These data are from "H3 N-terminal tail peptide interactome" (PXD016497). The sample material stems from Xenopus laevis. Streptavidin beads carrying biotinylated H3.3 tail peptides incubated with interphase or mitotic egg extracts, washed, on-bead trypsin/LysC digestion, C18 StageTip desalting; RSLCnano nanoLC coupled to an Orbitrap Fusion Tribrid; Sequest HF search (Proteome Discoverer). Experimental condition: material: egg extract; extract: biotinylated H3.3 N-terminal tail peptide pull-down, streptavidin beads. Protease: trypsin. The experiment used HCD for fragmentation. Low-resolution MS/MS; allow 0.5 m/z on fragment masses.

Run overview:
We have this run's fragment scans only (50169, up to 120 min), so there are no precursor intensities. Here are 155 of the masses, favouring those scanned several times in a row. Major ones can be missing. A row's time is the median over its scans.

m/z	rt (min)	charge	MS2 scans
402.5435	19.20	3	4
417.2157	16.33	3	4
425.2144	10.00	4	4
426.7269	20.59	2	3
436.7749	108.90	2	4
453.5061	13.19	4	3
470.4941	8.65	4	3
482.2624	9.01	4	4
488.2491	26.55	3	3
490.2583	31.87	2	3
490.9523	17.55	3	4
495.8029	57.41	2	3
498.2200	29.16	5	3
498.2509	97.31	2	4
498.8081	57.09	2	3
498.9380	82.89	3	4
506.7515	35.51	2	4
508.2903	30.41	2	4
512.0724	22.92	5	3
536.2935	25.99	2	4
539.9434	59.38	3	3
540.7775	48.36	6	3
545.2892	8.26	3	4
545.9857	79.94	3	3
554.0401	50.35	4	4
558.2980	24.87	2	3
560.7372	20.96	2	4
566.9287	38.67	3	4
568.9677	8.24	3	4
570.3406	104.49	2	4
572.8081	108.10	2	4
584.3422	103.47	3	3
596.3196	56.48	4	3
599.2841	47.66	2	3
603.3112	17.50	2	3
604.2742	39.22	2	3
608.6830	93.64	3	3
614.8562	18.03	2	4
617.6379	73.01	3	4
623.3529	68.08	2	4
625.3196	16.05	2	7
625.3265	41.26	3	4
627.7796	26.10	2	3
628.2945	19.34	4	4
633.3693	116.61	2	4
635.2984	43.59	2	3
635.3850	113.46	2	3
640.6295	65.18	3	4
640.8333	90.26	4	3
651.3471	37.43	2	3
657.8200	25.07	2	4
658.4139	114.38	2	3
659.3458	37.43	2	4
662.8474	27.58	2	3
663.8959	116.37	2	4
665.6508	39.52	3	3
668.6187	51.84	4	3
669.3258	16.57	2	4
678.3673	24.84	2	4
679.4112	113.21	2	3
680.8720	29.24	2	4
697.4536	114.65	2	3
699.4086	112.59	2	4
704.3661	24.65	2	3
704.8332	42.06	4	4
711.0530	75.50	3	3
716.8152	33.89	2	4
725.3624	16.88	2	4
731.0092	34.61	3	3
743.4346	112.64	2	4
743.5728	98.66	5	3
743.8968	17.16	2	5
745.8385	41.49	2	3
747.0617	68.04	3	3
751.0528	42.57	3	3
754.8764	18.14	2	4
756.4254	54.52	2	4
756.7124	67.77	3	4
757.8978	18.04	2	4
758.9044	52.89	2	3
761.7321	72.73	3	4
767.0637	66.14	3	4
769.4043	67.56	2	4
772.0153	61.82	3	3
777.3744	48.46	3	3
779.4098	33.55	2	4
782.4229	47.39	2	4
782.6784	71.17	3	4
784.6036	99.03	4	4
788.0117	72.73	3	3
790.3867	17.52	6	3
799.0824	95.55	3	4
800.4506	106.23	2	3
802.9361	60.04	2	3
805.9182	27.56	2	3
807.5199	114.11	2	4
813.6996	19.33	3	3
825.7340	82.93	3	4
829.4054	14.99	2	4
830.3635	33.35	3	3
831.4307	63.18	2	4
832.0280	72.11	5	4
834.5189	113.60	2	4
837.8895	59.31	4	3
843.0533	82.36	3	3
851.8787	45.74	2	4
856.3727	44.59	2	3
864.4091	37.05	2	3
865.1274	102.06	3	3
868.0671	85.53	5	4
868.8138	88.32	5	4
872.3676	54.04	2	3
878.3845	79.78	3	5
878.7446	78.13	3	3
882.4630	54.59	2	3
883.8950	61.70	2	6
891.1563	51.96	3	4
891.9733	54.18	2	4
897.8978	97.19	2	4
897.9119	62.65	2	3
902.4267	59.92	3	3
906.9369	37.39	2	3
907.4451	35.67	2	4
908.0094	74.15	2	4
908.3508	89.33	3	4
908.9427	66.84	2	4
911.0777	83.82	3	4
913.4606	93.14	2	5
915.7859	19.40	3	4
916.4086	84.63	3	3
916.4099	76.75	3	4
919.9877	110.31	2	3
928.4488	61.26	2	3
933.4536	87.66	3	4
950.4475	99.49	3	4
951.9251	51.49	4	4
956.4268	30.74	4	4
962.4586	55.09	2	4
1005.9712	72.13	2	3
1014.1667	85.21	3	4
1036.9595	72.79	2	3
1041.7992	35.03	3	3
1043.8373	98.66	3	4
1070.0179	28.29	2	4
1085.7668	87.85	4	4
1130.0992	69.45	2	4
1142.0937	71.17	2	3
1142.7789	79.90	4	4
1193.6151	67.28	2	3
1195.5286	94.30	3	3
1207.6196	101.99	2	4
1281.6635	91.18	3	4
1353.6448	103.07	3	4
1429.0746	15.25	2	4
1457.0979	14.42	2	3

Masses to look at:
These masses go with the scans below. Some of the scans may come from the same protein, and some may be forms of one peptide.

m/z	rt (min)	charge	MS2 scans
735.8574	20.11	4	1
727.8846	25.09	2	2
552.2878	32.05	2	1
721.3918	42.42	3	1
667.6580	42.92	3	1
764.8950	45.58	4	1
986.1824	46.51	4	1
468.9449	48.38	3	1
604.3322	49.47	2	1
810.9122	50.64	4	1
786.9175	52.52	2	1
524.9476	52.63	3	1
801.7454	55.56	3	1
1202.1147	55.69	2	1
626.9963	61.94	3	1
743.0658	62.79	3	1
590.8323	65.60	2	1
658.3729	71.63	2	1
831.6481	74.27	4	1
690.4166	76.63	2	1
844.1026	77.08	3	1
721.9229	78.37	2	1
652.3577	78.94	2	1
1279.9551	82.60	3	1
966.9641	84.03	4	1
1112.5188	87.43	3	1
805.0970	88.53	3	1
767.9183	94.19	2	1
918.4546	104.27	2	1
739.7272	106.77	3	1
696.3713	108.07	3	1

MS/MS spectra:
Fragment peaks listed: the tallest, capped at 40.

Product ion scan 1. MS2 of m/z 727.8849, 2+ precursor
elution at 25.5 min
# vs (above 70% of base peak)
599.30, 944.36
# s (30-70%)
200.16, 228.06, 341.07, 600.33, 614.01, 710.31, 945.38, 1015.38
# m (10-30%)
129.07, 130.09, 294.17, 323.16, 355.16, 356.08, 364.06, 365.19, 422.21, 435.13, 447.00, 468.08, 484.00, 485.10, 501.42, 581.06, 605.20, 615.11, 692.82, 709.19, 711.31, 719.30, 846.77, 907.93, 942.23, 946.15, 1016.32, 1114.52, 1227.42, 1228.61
Annotated peaks:
129.07 y1-H2O
200.16 a2
228.06 b2
323.16 b3-H2O
341.07 b3
422.21 b4-H2O
447.00 y5
605.20 y7
614.01 y14^2+
944.36 y11
945.38 y11 isotope
1015.38 y12
1016.32 y12 isotope
1114.52 y13
1227.42 y14
1228.61 y14 isotope
Peptide call: QVLVAPGNAGTAGDGK (90%)
Source protein: Trifunctional purine biosynthetic protein adenosine-3 (gart.L, A0A1L8HCS3)

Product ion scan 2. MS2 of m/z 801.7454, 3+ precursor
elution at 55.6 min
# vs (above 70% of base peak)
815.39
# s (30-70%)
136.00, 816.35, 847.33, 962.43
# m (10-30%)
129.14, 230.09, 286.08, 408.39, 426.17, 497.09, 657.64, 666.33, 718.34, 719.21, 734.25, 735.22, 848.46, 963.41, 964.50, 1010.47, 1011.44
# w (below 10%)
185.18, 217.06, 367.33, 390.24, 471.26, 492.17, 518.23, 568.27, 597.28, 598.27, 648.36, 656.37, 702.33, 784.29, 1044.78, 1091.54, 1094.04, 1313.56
Annotated peaks:
136.00 immonium Y
390.24 y4
408.39 y8^2+
518.23 y5
598.27 b11-NH3^2+ or b11-H2O^2+
648.36 b12-H2O^2+
657.64 b12^2+
718.34 y7
734.25 b7
815.39 y8
816.35 y8 isotope
847.33 b8
848.46 b8 isotope
962.43 y9
963.41 y9 isotope
1010.47 b9
1011.44 b9 isotope
1094.04 b20^2+
1313.56 b12
Peptide call: KPQGPPEIYSDTQFPSLQATAK (90%)
Source protein: Protein CDV3 homolog (XELAEV_18031133mg, A0A974HFC7)

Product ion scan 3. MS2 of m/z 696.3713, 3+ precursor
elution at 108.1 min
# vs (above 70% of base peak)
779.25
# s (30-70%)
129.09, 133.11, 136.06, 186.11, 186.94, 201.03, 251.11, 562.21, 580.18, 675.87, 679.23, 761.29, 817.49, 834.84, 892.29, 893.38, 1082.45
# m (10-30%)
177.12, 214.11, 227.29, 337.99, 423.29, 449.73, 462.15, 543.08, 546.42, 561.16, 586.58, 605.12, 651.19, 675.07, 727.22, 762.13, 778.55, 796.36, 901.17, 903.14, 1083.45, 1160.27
Annotated peaks:
129.09 y1-H2O
136.06 immonium Y
201.03 a2
337.99 a3 or y6^2+
462.15 y4
543.08 y5-H2O
561.16 y5
562.21 b5-H2O
580.18 b5
651.19 b6
761.29 y7
779.25 b7
892.29 b8
1082.45 y10
1083.45 y10 isotope
Peptide call: DIHTLAQLISAYSLVDAEK (99%)
Source protein: Signal recognition particle subunit SRP72 (srp72.S, Q6GNA6)

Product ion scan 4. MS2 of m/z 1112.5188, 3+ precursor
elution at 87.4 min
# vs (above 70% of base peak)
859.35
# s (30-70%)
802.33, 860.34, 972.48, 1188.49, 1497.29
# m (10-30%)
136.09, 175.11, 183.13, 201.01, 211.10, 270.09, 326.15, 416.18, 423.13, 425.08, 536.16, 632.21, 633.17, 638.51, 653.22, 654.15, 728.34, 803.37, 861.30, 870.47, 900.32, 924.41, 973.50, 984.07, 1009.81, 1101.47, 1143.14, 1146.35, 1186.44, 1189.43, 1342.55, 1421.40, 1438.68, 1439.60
Annotated peaks:
136.09 immonium Y
175.11 y1
201.01 a2
211.10 b2-H2O
270.09 y2-H2O
416.18 y3
423.13 b4-H2O
536.16 b5-H2O
632.21 y5
633.17 y5 isotope
653.22 b6
728.34 y6-NH3
802.33 y7
803.37 y7 isotope
859.35 y8
860.34 y8 isotope
900.32 b16^2+
972.48 y9
973.50 y9 isotope
984.07 b18-H2O^2+
1101.47 y10
1188.49 y11
1189.43 y11 isotope
1342.55 y24^2+
1438.68 y13
1439.60 y13 isotope
Peptide call: EVDPLVYNMSHEDPGDVSYSEIGGLSEQIR (90%)
Source protein: 26S proteasome regulatory subunit 10B (psmc6.L, A0A1L8F9T2)

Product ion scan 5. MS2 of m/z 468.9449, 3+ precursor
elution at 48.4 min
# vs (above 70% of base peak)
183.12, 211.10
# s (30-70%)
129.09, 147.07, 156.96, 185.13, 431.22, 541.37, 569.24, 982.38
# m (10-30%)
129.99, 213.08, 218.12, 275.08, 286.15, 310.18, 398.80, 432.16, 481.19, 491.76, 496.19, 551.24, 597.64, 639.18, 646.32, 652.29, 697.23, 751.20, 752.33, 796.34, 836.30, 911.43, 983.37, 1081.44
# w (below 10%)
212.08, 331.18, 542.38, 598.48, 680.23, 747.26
Annotated peaks:
129.09 y1-H2O
147.07 y1
183.12 a2
211.10 b2
218.12 y2
331.18 y3
398.80 y7^2+
431.22 y12^3+
432.16 y4
491.76 y9^2+
541.37 y10^2+
551.24 y5-H2O
569.24 y5
597.64 y11^2+
646.32 y12^2+
680.23 y6-NH3
697.23 y6
796.34 y7
836.30 b8
911.43 y8
982.38 y9
983.37 y9 isotope
1081.44 y10
Peptide call: IPLVADVQHTIAK (99%)
Source protein: thioredoxin-dependent peroxiredoxin (prdx1.S, Q6GQB3)

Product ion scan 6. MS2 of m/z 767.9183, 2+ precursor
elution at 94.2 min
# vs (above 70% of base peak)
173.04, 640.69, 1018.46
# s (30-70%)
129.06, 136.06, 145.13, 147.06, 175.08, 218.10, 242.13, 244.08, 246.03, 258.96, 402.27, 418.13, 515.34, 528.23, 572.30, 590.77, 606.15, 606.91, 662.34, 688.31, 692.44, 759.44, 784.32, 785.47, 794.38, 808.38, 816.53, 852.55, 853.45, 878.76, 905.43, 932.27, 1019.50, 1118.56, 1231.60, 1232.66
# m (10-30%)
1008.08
Annotated peaks:
129.06 y1-H2O
145.13 a2
147.06 y1
173.04 b2
218.10 y2
402.27 y4
418.13 b4
515.34 y5
662.34 y6
1018.46 y9
1019.50 y9 isotope
1231.60 y11
1232.66 y11 isotope
Peptide call: TAMNVNELFLAIAK (99%)
Source protein: a variant or close relative of small monomeric GTPase (rab5a.L, Q7ZYB0)

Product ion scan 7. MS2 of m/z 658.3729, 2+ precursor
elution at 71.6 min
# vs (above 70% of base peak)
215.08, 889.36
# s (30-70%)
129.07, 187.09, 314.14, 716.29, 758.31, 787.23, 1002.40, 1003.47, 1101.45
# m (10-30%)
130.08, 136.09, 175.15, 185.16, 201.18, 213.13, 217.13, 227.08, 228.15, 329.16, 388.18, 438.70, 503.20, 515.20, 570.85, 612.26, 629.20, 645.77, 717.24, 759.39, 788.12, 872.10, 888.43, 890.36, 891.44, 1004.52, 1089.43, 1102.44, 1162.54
Annotated peaks:
175.15 y1
187.09 a2
215.08 b2
314.14 b3
515.20 y4
612.26 y5-NH3
629.20 y5
758.31 y6
759.39 y6 isotope
889.36 y7
890.36 y7 isotope
1002.40 y8
1003.47 y8 isotope
1101.45 y9
1102.44 y9 isotope
Peptide call: TLVLMENINLR (99%)
Source protein: Dolichyl-diphosphooligosaccharide--protein glycosyltransferase 48 kDa subunit (ddost, Q6GNR9)

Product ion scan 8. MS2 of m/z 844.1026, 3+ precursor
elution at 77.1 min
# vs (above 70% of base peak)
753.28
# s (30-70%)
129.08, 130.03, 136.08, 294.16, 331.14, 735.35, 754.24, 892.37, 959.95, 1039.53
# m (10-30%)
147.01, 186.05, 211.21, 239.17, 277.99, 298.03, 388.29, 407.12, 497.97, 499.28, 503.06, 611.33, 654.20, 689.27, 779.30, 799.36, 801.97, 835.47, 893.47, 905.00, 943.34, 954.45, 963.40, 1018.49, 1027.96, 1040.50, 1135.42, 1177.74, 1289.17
Annotated peaks:
129.08 y1-H2O
136.08 immonium Y
147.01 y1
239.17 b2
388.29 y3
499.28 y4-NH3
654.20 b6
735.35 b7-H2O
753.28 b7
754.24 b7 isotope
835.47 y7
892.37 y8
963.40 b9
1039.53 y9
Peptide call: THTQDAVPLTLGQEFGGYVQQIK (90%)
Source protein: Fumarate hydratase, mitochondrial (LOC108705582, A0A8J1KT42)

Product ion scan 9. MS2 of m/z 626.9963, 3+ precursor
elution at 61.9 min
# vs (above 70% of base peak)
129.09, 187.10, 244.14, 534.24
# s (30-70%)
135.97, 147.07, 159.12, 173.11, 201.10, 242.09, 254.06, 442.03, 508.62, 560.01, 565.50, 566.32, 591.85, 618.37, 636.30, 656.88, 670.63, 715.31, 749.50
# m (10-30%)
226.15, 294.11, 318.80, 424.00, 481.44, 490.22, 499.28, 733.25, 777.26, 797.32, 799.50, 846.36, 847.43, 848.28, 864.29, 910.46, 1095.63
Annotated peaks:
129.09 y1-H2O
147.07 y1
173.11 y3^2+
254.06 a3
318.80 y6^2+
499.28 y5
565.50 b13^2+ or y18^3+
591.85 y12^2+
618.37 y6-H2O
636.30 y6
670.63 y14^2+
749.50 y7
799.50 y17^2+
910.46 b11-H2O
1095.63 y11
Peptide call: (+42.01)-AAPGSLSASGSAMLHGPVVK (99%)
Source protein: Eukaryotic translation initiation factor 3 subunit F (EIF3F, A0A248RGK4)

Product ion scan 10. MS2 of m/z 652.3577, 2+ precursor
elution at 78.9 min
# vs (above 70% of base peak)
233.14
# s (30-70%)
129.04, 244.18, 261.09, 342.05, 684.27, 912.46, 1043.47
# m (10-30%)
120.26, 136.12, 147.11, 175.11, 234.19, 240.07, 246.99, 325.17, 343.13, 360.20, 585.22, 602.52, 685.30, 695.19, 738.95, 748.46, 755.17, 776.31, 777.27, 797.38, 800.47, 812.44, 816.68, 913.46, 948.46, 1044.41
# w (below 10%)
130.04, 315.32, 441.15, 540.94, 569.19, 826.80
Annotated peaks:
129.04 y1-H2O
147.11 y1
233.14 a2
244.18 y2
261.09 b2
325.17 y3-H2O
343.13 y3
585.22 y5
684.27 y6
685.30 y6 isotope
797.38 y7
912.46 y8
913.46 y8 isotope
1043.47 y9
1044.41 y9 isotope
Peptide call: FLMDLVNQVPK (99%)
Source protein: Eukaryotic translation initiation factor 3 subunit F (EIF3F, A0A248RGK4)

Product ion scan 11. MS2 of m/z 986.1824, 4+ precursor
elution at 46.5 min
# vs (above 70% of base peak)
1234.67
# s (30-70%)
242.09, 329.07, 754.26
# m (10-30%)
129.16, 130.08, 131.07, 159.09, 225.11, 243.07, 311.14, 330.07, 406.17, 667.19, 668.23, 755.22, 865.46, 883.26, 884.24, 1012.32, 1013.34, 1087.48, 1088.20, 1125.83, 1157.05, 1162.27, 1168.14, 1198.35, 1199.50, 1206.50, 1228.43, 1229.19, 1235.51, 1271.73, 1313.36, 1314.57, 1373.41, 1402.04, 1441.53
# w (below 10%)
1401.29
Annotated peaks:
159.09 immonium W
225.11 b2-NH3
242.09 b2
311.14 b3-H2O
329.07 b3
406.17 y4
667.19 y7
754.26 y8
755.22 y8 isotope
883.26 y9
884.24 y9 isotope
1012.32 y10
1157.05 y21^2+
1198.35 y11
1234.67 y33^3+
1313.36 y12
1401.29 y25^2+
1441.53 y14
Peptide call: LQSLQISNEKEDDENENKEEQGADWEESGGFGSDK (90%)
Source protein: Protein CDV3 homolog (XELAEV_18031133mg, A0A974HFC7)

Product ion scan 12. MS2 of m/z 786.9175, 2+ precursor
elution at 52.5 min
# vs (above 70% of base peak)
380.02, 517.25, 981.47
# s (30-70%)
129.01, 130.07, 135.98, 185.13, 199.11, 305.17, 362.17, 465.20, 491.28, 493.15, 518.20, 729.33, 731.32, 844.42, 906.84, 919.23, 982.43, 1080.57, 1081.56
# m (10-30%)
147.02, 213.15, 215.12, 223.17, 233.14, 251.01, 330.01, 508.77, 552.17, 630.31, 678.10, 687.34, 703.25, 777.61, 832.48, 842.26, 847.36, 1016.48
Annotated peaks:
129.01 y1-H2O
147.02 y1
223.17 a2
233.14 b2-H2O
251.01 b2
305.17 y3
362.17 b3-H2O
380.02 b3
465.20 a4
491.28 y9^2+
493.15 b4
517.25 y5
518.20 y5 isotope
630.31 y6
729.33 b6
731.32 y7
777.61 prec-H2O^2+
842.26 b7
844.42 y8
981.47 y9
982.43 y9 isotope
1080.57 y10
Peptide call: YSEIVHLTLPDGTK (99%)
Source protein: Vacuolar proton pump subunit B (atp6v1b2.S, Q7ZTJ4)

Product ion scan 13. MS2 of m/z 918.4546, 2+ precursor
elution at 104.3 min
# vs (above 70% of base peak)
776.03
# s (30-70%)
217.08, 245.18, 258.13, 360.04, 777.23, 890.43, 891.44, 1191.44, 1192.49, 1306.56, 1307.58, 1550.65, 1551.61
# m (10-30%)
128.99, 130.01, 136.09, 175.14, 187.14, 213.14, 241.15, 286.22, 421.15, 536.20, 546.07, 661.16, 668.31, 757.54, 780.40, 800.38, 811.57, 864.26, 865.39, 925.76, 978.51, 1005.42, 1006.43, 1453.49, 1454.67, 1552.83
Annotated peaks:
175.14 y1
258.13 a2
286.22 b2
421.15 y3
536.20 y4
776.03 y13^2+
890.43 y7
891.44 y7 isotope
1005.42 y8
1006.43 y8 isotope
1191.44 y10
1306.56 y11
1453.49 y12
1550.65 y13
1551.61 y13 isotope
Peptide call: WVPFDGEDIQLDFVR (99%)
Source protein: a variant or close relative of Dolichyl-diphosphooligosaccharide--protein glycosyltransferase 48 kDa subunit (ddost, Q6GNR9)

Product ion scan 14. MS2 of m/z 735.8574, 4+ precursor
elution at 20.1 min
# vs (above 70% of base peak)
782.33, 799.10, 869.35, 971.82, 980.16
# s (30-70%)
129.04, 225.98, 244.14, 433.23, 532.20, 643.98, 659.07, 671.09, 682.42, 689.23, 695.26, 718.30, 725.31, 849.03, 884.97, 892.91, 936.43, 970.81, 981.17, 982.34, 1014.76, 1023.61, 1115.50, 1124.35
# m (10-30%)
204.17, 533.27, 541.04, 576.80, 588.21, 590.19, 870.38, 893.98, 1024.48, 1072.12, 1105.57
Annotated peaks:
129.04 y1-H2O
204.17 y2
433.23 y5
532.20 y6
695.26 y7
718.30 y23^3+
782.33 y8
799.10 b19^2+
869.35 y9
870.38 y9 isotope
892.91 b21^2+
936.43 b22^2+
980.16 b23^2+
Peptide call: GGSGSAAGSRGPARPSDGATSSSLSSYVSAAGK (90%)
Source protein: Protein CDV3 homolog (XELAEV_18031133mg, A0A974HFC7)

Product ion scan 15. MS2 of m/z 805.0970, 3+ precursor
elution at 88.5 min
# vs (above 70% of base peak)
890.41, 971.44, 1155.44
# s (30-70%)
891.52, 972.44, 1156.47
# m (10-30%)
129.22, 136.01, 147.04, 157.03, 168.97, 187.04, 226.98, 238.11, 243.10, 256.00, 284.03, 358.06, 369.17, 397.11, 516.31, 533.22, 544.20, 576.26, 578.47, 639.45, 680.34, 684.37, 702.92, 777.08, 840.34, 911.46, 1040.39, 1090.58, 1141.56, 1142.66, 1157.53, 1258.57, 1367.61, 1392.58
Annotated peaks:
147.04 y1
157.03 a2
397.11 y6^2+
533.22 y4
578.47 b10^2+
680.34 y5
840.34 b7
890.41 y7
891.52 y7 isotope
911.46 b8
971.44 y17-H2O^2+
1040.39 b9
1090.58 y9
1155.44 b10
1156.47 b10 isotope
1258.57 y11
1392.58 b13-H2O
Peptide call: ALIRQEEAEDPASIPIFWISK (99%)
Source protein: Serine/threonine-protein kinase PLK1 (plk1, P70032)

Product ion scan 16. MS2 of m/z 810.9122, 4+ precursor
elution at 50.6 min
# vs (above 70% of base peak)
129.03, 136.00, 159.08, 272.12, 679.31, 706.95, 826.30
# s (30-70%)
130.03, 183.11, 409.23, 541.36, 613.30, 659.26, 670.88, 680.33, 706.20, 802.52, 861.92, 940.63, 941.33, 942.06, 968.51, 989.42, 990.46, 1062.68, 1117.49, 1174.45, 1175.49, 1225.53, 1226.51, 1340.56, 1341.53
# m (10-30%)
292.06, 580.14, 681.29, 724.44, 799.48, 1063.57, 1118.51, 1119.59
Annotated peaks: -
Peptide call: none found

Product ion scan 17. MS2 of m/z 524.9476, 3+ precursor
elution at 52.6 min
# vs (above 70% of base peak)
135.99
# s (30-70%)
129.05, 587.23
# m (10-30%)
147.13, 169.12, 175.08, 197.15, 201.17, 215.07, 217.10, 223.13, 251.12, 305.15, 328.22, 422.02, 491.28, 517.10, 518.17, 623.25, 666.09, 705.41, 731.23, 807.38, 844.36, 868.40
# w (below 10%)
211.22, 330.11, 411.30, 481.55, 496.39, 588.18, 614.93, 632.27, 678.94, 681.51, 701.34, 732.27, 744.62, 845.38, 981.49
Same neutral mass as scan 12, at another charge and at about the same time. Shared peaks include scan 12's b2, y1, y3, y5, y7, y8, y9 and y9^2+.
Annotated peaks:
129.05 y1-H2O
135.99 immonium Y
147.13 y1
223.13 a2
251.12 b2
305.15 y3
422.02 b7^2+
491.28 y9^2+
517.10 y5
518.17 y5 isotope
701.34 a6
705.41 y13^2+
731.23 y7
732.27 y7 isotope
844.36 y8
845.38 y8 isotope
981.49 y9
Peptide call: YSEIVHLTLPDGTK (99%)
Source protein: Vacuolar proton pump subunit B (atp6v1b2.S, Q7ZTJ4)

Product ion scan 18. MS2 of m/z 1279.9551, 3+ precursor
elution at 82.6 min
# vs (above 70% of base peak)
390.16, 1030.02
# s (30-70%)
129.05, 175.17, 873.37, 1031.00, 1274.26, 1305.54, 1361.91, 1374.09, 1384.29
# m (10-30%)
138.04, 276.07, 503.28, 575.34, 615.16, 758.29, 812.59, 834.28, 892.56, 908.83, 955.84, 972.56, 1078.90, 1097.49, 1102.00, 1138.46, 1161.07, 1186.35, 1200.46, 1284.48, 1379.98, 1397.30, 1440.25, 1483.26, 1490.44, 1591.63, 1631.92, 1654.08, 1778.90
Annotated peaks:
175.17 y1
758.29 b6
873.37 b7
955.84 b25^3+
972.56 y9
1030.02 b17^2+
1078.90 b18^2+
1200.46 b21^2+
1654.08 y30^2+
1778.90 y17
Peptide call: YLPREVDPLVYNMSHEDPGSVSYSEIGGLSEQIR picked at isotope +1 (85%); none of these (15%)
Source protein: a variant or close relative of 26S proteasome regulatory subunit 10B (psmc6.L, A0A1L8F9T2)

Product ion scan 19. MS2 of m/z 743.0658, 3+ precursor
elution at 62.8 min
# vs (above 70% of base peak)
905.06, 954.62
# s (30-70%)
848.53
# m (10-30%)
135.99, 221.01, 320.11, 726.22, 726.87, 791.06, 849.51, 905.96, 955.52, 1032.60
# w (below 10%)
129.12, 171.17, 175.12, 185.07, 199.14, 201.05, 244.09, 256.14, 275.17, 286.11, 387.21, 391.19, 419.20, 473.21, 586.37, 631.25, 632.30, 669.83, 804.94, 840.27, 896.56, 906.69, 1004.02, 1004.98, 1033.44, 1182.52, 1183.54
Annotated peaks:
135.99 immonium Y
175.12 y1
221.01 b2
256.14 y2-H2O
320.11 b3
391.19 a4
419.20 b4
473.21 y4
586.37 y5
726.22 y13^2+
791.06 y14^2+
848.53 y15^2+
905.06 y16^2+
954.62 y17^2+
1004.02 y18^2+
1032.60 y19^2+
1182.52 y11
1183.54 y11 isotope
Peptide call: YGVVLDEIRPNANAELQAVR (99%)
Source protein: Coatomer subunit epsilon (cope.L, A0A1L8HXP4)

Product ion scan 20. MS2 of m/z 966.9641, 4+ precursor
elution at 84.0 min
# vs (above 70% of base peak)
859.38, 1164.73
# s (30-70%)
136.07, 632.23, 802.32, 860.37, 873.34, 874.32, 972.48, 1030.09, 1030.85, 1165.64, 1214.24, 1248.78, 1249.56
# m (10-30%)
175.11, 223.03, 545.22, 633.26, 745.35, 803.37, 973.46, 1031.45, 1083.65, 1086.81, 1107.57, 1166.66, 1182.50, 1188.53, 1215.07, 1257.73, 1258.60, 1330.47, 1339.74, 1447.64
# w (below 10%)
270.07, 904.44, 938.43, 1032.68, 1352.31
Against scan 4, the neutral mass is about 529.29 Da heavier. Recurring here: scan 4's y1, y5, y7, y8, y9 and y11. Moved by the same mass: that scan's b6 to 1182.50 (b10 here).
Annotated peaks:
136.07 immonium Y
175.11 y1
270.07 y2-H2O
545.22 y4
632.23 y5
633.26 y5 isotope
745.35 y6
802.32 y7
803.37 y7 isotope
859.38 y8
860.37 y8 isotope
873.34 b7
874.32 b7 isotope
904.44 y17^2+
972.48 y9
973.46 y9 isotope
1030.09 b17^2+
1164.73 b20^2+ or y31^3+
1182.50 b10
1188.53 y11
1214.24 b21^2+
1248.78 b22-H2O^2+
1257.73 b22^2+
1330.47 b23-NH3^2+ or b23-H2O^2+
1447.64 b25^2+
Peptide call: YLPREVDPLVYNMSHEDPGDVSYSEIGGLSEQIR (90%)
Source protein: 26S proteasome regulatory subunit 10B (psmc6.L, A0A1L8F9T2)

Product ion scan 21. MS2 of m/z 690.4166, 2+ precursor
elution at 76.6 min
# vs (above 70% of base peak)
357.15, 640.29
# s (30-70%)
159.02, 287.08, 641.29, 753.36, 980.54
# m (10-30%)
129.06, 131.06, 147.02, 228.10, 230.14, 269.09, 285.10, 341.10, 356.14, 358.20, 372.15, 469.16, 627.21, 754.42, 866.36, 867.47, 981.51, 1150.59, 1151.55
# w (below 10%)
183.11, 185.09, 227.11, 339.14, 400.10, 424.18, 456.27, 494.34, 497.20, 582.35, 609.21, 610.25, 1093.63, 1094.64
Annotated peaks:
129.06 y1-H2O
131.06 a2
147.02 y1
159.02 b2
230.14 b3
269.09 b4-H2O
287.08 b4
339.14 y3-H2O
357.15 y3
358.20 y3 isotope
372.15 a5
400.10 b5
456.27 y4
497.20 b6-NH3
609.21 b7-H2O
610.25 b7-NH3
627.21 b7
640.29 y6
641.29 y6 isotope
753.36 y7
754.42 y7 isotope
866.36 y8
980.54 y9
981.51 y9 isotope
1093.63 y10
1150.59 y11
Peptide call: SAAGINLLPSVPLK (99%)
Source protein: Transforming acidic coiled-coil-containing protein 3 (tacc3, Q9PTG8)

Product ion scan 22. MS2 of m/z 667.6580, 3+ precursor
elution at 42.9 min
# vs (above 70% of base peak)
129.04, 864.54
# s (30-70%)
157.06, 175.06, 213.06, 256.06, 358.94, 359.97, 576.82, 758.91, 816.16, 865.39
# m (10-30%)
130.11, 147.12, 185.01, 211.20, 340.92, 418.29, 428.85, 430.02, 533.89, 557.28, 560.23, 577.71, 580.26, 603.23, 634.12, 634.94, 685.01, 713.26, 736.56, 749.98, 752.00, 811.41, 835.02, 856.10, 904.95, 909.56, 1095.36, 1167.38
Annotated peaks:
129.04 y1-H2O
147.12 y1
157.06 b2-H2O
175.06 b2
256.06 b3-H2O
418.29 y3
576.82 y15^3+
634.12 y11^2+
685.01 y12^2+
816.16 y14^2+
864.54 y15^2+
904.95 y16-H2O^2+
909.56 y7
1095.36 y9
Peptide call: SSVPDFTTAADTFKDDRK (99%)
Source protein: Protein disulfide-isomerase A5 (pdia5.L, Q6DF81)

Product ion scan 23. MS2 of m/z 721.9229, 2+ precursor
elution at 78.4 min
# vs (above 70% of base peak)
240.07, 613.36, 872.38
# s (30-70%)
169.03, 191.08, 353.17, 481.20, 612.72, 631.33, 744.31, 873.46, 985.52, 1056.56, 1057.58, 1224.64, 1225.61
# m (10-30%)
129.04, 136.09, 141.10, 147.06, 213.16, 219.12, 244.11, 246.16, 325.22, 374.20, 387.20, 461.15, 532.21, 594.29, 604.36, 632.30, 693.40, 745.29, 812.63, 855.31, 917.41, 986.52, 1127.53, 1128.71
Annotated peaks:
129.04 y1-H2O
147.06 y1
191.08 a2
219.12 b2
246.16 y2
374.20 y4
387.20 b4
461.15 y5
532.21 y6
612.72 y13^2+
631.33 y7
632.30 y7 isotope
744.31 y8
745.29 y8 isotope
872.38 y9
873.46 y9 isotope
985.52 y10
986.52 y10 isotope
1056.56 y11
1057.58 y11 isotope
1127.53 y12
1128.71 y12 isotope
1224.64 y13
1225.61 y13 isotope
Peptide call: AFPAALQLVASGAVK (99%)
Source protein: Trifunctional purine biosynthetic protein adenosine-3 (gart.L, A0A1L8HCS3)

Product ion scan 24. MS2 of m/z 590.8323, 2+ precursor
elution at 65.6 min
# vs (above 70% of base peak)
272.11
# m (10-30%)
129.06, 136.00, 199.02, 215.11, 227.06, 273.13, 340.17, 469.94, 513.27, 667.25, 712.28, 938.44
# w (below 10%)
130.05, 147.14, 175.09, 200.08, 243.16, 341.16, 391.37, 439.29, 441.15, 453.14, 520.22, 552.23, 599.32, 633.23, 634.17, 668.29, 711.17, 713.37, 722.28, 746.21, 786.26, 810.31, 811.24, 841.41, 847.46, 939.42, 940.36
Annotated peaks:
175.09 y1
215.11 a2
243.16 b2
272.11 y2
340.17 b3
441.15 a4
469.94 y8^2+
599.32 y5
712.28 y6
713.37 y6 isotope
841.41 y7
938.44 y8
939.42 y8 isotope
Peptide call: EIPEILVDPR (99%)
Source protein: Serine/threonine-protein kinase PLK1 (plk1, P70032)

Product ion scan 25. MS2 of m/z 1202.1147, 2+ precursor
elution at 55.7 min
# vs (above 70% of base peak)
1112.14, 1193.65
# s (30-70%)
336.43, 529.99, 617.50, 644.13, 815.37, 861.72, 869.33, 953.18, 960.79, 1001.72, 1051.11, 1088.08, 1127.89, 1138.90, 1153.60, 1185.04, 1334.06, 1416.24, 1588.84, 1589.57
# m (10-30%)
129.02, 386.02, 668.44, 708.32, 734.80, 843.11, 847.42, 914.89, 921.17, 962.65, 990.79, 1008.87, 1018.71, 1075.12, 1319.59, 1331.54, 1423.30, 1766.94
Same neutral mass as scan 2, in a different charge state and at about the same time. The peaks in common include that scan's b8, y8 and y9.
Annotated peaks:
129.02 y1-H2O
815.37 y8
847.42 b8
962.65 y9
1588.84 b14
Peptide call: KPQGPPEIYSDTQFPSLQATAK (60%); none of these (40%)
Source protein: Protein CDV3 homolog (XELAEV_18031133mg, A0A974HFC7), if the peptide is right

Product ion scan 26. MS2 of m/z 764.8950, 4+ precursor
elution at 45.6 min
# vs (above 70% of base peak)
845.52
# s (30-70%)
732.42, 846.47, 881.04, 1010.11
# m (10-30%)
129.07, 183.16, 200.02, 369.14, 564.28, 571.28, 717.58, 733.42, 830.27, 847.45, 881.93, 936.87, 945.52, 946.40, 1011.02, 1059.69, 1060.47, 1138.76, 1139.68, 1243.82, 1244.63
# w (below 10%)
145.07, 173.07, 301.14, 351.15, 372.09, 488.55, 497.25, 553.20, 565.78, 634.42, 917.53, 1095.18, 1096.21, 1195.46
Annotated peaks:
145.07 a2
173.07 b2
301.14 b3
372.09 b4
497.25 y5
553.20 b6-H2O
564.28 y16^3+
565.78 y11^2+
571.28 b6
634.42 y12^2+
732.42 y14^2+
845.52 y16^2+
881.04 y17^2+
945.52 y18^2+
1010.11 y19^2+
1059.69 y20^2+
1095.18 y21^2+
1138.76 y22^2+
1195.46 y23^2+
1243.82 y24^2+
Peptide call: TAQAQAPISAVEEAPEPVHTGGVYRPPGAR (99%)
Source protein: Protein CDV3 homolog (XELAEV_18031133mg, A0A974HFC7)

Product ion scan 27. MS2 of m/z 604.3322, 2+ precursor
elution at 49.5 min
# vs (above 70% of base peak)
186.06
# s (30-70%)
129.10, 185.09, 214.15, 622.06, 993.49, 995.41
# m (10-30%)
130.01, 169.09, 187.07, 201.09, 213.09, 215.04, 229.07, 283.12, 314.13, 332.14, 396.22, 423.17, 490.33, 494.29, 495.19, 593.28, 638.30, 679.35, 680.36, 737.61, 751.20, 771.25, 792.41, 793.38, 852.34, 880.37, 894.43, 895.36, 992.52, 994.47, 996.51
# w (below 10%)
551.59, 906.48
Annotated peaks:
129.10 y1-H2O
185.09 a2
213.09 b2
314.13 b3
423.17 y3
494.29 y4
593.28 y5
894.43 y8
895.36 y8 isotope
995.41 y9
996.51 y9 isotope
Peptide call: VLTSDVVAFEK (99%)
Source protein: Signal recognition particle subunit SRP72 (srp72.S, Q6GNA6)

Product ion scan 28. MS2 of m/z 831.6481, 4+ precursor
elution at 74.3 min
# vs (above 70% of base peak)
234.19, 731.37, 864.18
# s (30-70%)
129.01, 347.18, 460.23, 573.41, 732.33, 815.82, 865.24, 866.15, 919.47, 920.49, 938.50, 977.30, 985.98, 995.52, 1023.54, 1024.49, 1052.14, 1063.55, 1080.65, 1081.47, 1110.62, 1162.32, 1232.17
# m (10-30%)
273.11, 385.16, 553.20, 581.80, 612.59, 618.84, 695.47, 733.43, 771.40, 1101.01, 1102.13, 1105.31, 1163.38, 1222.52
Annotated peaks:
129.01 y1-H2O
234.19 y2
347.18 y3
460.23 y4
553.20 b10^2+
573.41 y5
581.80 b11^2+
731.37 y7
732.33 y7 isotope
864.18 b8
865.24 b8 isotope
919.47 y9
920.49 y9 isotope
938.50 b17^2+
977.30 b9
985.98 b18-H2O^2+
1023.54 b19^2+
1052.14 b20^2+
1063.55 y11
1080.65 b21^2+
1101.01 y23-H2O^2+
1105.31 b10
1162.32 b11
1163.38 b11 isotope
1222.52 b25-H2O^2+
Peptide call: KESESCD(-18.01)CLQGFQLTHSLGGGTGSGMGTLLISK (10%); KESES(-18.01)CDCLQGFQLTHSLGGGTGSGMGTLLISK (10%); KES(-18.01)ESCDCLQGFQLTHSLGGGTGSGMGTLLISK (10%); KE(-18.01)SESCDCLQGFQLTHSLGGGTGSGMGTLLISK (5%); none of these (65%)
Source protein: Tubulin beta-2 chain (tubb2, P13602), if the peptide is right

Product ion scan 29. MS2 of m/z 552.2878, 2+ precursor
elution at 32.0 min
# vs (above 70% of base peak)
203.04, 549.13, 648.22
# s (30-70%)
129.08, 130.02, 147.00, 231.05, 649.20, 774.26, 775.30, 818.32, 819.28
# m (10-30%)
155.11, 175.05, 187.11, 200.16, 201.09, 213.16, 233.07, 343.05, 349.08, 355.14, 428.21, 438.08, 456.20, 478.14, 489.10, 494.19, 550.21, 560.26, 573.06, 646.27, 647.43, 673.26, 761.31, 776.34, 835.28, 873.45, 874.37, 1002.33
Annotated peaks:
175.05 y1
343.05 b4
349.08 y3
438.08 b5-H2O
456.20 b5
478.14 y4
549.13 y5
550.21 y5 isotope
648.22 y6
649.20 y6 isotope
761.31 y7
818.32 y8
Peptide call: GDLGLVAESSR (99%)
Source protein: DNA ligase 1 (lig1, P51892)

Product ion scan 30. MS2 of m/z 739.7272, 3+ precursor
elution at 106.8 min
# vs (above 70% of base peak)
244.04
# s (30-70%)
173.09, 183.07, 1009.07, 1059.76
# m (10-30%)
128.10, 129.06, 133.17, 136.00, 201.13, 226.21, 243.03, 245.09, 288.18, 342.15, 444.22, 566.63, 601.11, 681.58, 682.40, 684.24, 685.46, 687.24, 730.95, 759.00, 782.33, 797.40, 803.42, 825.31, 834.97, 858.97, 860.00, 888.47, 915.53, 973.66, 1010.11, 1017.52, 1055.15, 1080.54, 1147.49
Relative to scan 10, this peptide measures about 913.46 Da heavier. Shared peaks include scan 10's y2, y6 and y7.
Annotated peaks:
129.06 y1-H2O
173.09 a2
183.07 b2-H2O
201.13 b2
244.04 y2
684.24 y6
759.00 y13^2+
797.40 y7
858.97 y15^2+
973.66 y17^2+
1009.07 y18^2+
1059.76 y19^2+
Peptide call: VTADNTVGRFLMDLVNQVPK (90%)
Source protein: Eukaryotic translation initiation factor 3 subunit F (EIF3F, A0A248RGK4)

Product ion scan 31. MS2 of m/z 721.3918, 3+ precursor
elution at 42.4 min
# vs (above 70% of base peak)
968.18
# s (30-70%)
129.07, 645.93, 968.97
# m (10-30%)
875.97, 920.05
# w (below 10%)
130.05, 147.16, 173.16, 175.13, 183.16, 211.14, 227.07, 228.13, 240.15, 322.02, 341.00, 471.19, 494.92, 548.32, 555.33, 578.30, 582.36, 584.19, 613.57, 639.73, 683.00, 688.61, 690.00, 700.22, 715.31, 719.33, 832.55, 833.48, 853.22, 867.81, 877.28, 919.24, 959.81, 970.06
Annotated peaks:
175.13 y1
211.14 b2-NH3
228.13 b2
578.30 b6-H2O
582.36 y4
645.93 y16^3+
719.33 y11^2+
832.55 y13^2+
875.97 y14^2+
968.18 y16^2+
Peptide call: VKPSSPEKEVERDVFLFR (99%)
Source protein: Coatomer subunit epsilon (cope.L, A0A1L8HXP4)

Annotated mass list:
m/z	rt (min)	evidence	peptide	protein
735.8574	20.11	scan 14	GGSGSAAGSRGPARPSDGATSSSLSSYVSAAGK	Protein CDV3 homolog (A0A974HFC7)
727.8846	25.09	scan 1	QVLVAPGNAGTAGDGK	gart.L
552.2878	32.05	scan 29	GDLGLVAESSR	lig1
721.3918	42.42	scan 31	VKPSSPEKEVERDVFLFR	cope.L
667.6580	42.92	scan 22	SSVPDFTTAADTFKDDRK	pdia5.L
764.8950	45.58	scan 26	TAQAQAPISAVEEAPEPVHTGGVYRPPGAR	Protein CDV3 homolog (A0A974HFC7)
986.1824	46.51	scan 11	LQSLQISNEKEDDENENKEEQGADWEESGGFGSDK	Protein CDV3 homolog (A0A974HFC7)
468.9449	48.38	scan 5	IPLVADVQHTIAK	prdx1.S
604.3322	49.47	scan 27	VLTSDVVAFEK	srp72.S
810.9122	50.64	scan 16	not assigned	-
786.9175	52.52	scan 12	YSEIVHLTLPDGTK	atp6v1b2.S
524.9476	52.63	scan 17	YSEIVHLTLPDGTK	atp6v1b2.S
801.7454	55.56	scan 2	KPQGPPEIYSDTQFPSLQATAK	Protein CDV3 homolog (A0A974HFC7)
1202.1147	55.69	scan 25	KPQGPPEIYSDTQFPSLQATAK (uncertain)	Protein CDV3 homolog (A0A974HFC7), if the peptide is right
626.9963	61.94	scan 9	(+42.01)-AAPGSLSASGSAMLHGPVVK	EIF3F
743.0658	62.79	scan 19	YGVVLDEIRPNANAELQAVR	cope.L
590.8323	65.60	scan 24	EIPEILVDPR	plk1
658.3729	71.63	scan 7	TLVLMENINLR	ddost
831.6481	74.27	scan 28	KESESCD(-18.01)CLQGFQLTHSLGGGTGSGMGTLLISK (only a guess)	tubb2, if the peptide is right
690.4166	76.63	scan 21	SAAGINLLPSVPLK	tacc3
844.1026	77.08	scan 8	THTQDAVPLTLGQEFGGYVQQIK	Fumarate hydratase, mitochondrial (A0A8J1KT42)
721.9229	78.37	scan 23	AFPAALQLVASGAVK	gart.L
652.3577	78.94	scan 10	FLMDLVNQVPK	EIF3F
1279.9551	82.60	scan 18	YLPREVDPLVYNMSHEDPGSVSYSEIGGLSEQIR picked at isotope +1	a variant or close relative of psmc6.L
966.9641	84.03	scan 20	YLPREVDPLVYNMSHEDPGDVSYSEIGGLSEQIR	psmc6.L
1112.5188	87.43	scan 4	EVDPLVYNMSHEDPGDVSYSEIGGLSEQIR	psmc6.L
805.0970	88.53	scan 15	ALIRQEEAEDPASIPIFWISK	plk1
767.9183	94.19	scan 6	TAMNVNELFLAIAK	a variant or close relative of rab5a.L
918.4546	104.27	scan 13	WVPFDGEDIQLDFVR	a variant or close relative of ddost
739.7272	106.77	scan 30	VTADNTVGRFLMDLVNQVPK	EIF3F
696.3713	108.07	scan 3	DIHTLAQLISAYSLVDAEK	srp72.S

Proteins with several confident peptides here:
- Scans 1 and 23: 2 peptides of Trifunctional purine biosynthetic protein adenosine-3 (gart.L, A0A1L8HCS3). These scans cover residues 29-44 and 984-998 of its 1013 residues.
- Scans 2, 11, 14 and 26: 4 peptides of Protein CDV3 homolog (XELAEV_18031133mg, A0A974HFC7). These scans cover residues 25-57, 96-130, 138-167 and 174-195 of its 242 residues. Scan 25 may belong here too.
- Scans 3 and 27: 2 peptides of Signal recognition particle subunit SRP72 (srp72.S, Q6GNA6). These scans cover residues 75-85 and 481-499 of its 673 residues.
- Scans 4, 18 and 20: 3 peptides of 26S proteasome regulatory subunit 10B (psmc6.L, A0A1L8F9T2) or of its close relatives.
- Scans 7 and 13: 2 peptides of Dolichyl-diphosphooligosaccharide--protein glycosyltransferase 48 kDa subunit (ddost, Q6GNR9) or of its close relatives.
- Scans 9, 10 and 30: 3 peptides of Eukaryotic translation initiation factor 3 subunit F (EIF3F, A0A248RGK4). These scans cover residues 2-21 and 226-245 of its 308 residues.
- Scans 15 and 24: 2 peptides of Serine/threonine-protein kinase PLK1 (plk1, P70032). These scans cover residues 30-39 and 387-407 of its 598 residues.
- Scans 19 and 31: 2 peptides of Coatomer subunit epsilon (cope.L, A0A1L8HXP4). These scans cover residues 32-49 and 57-76 of its 299 residues.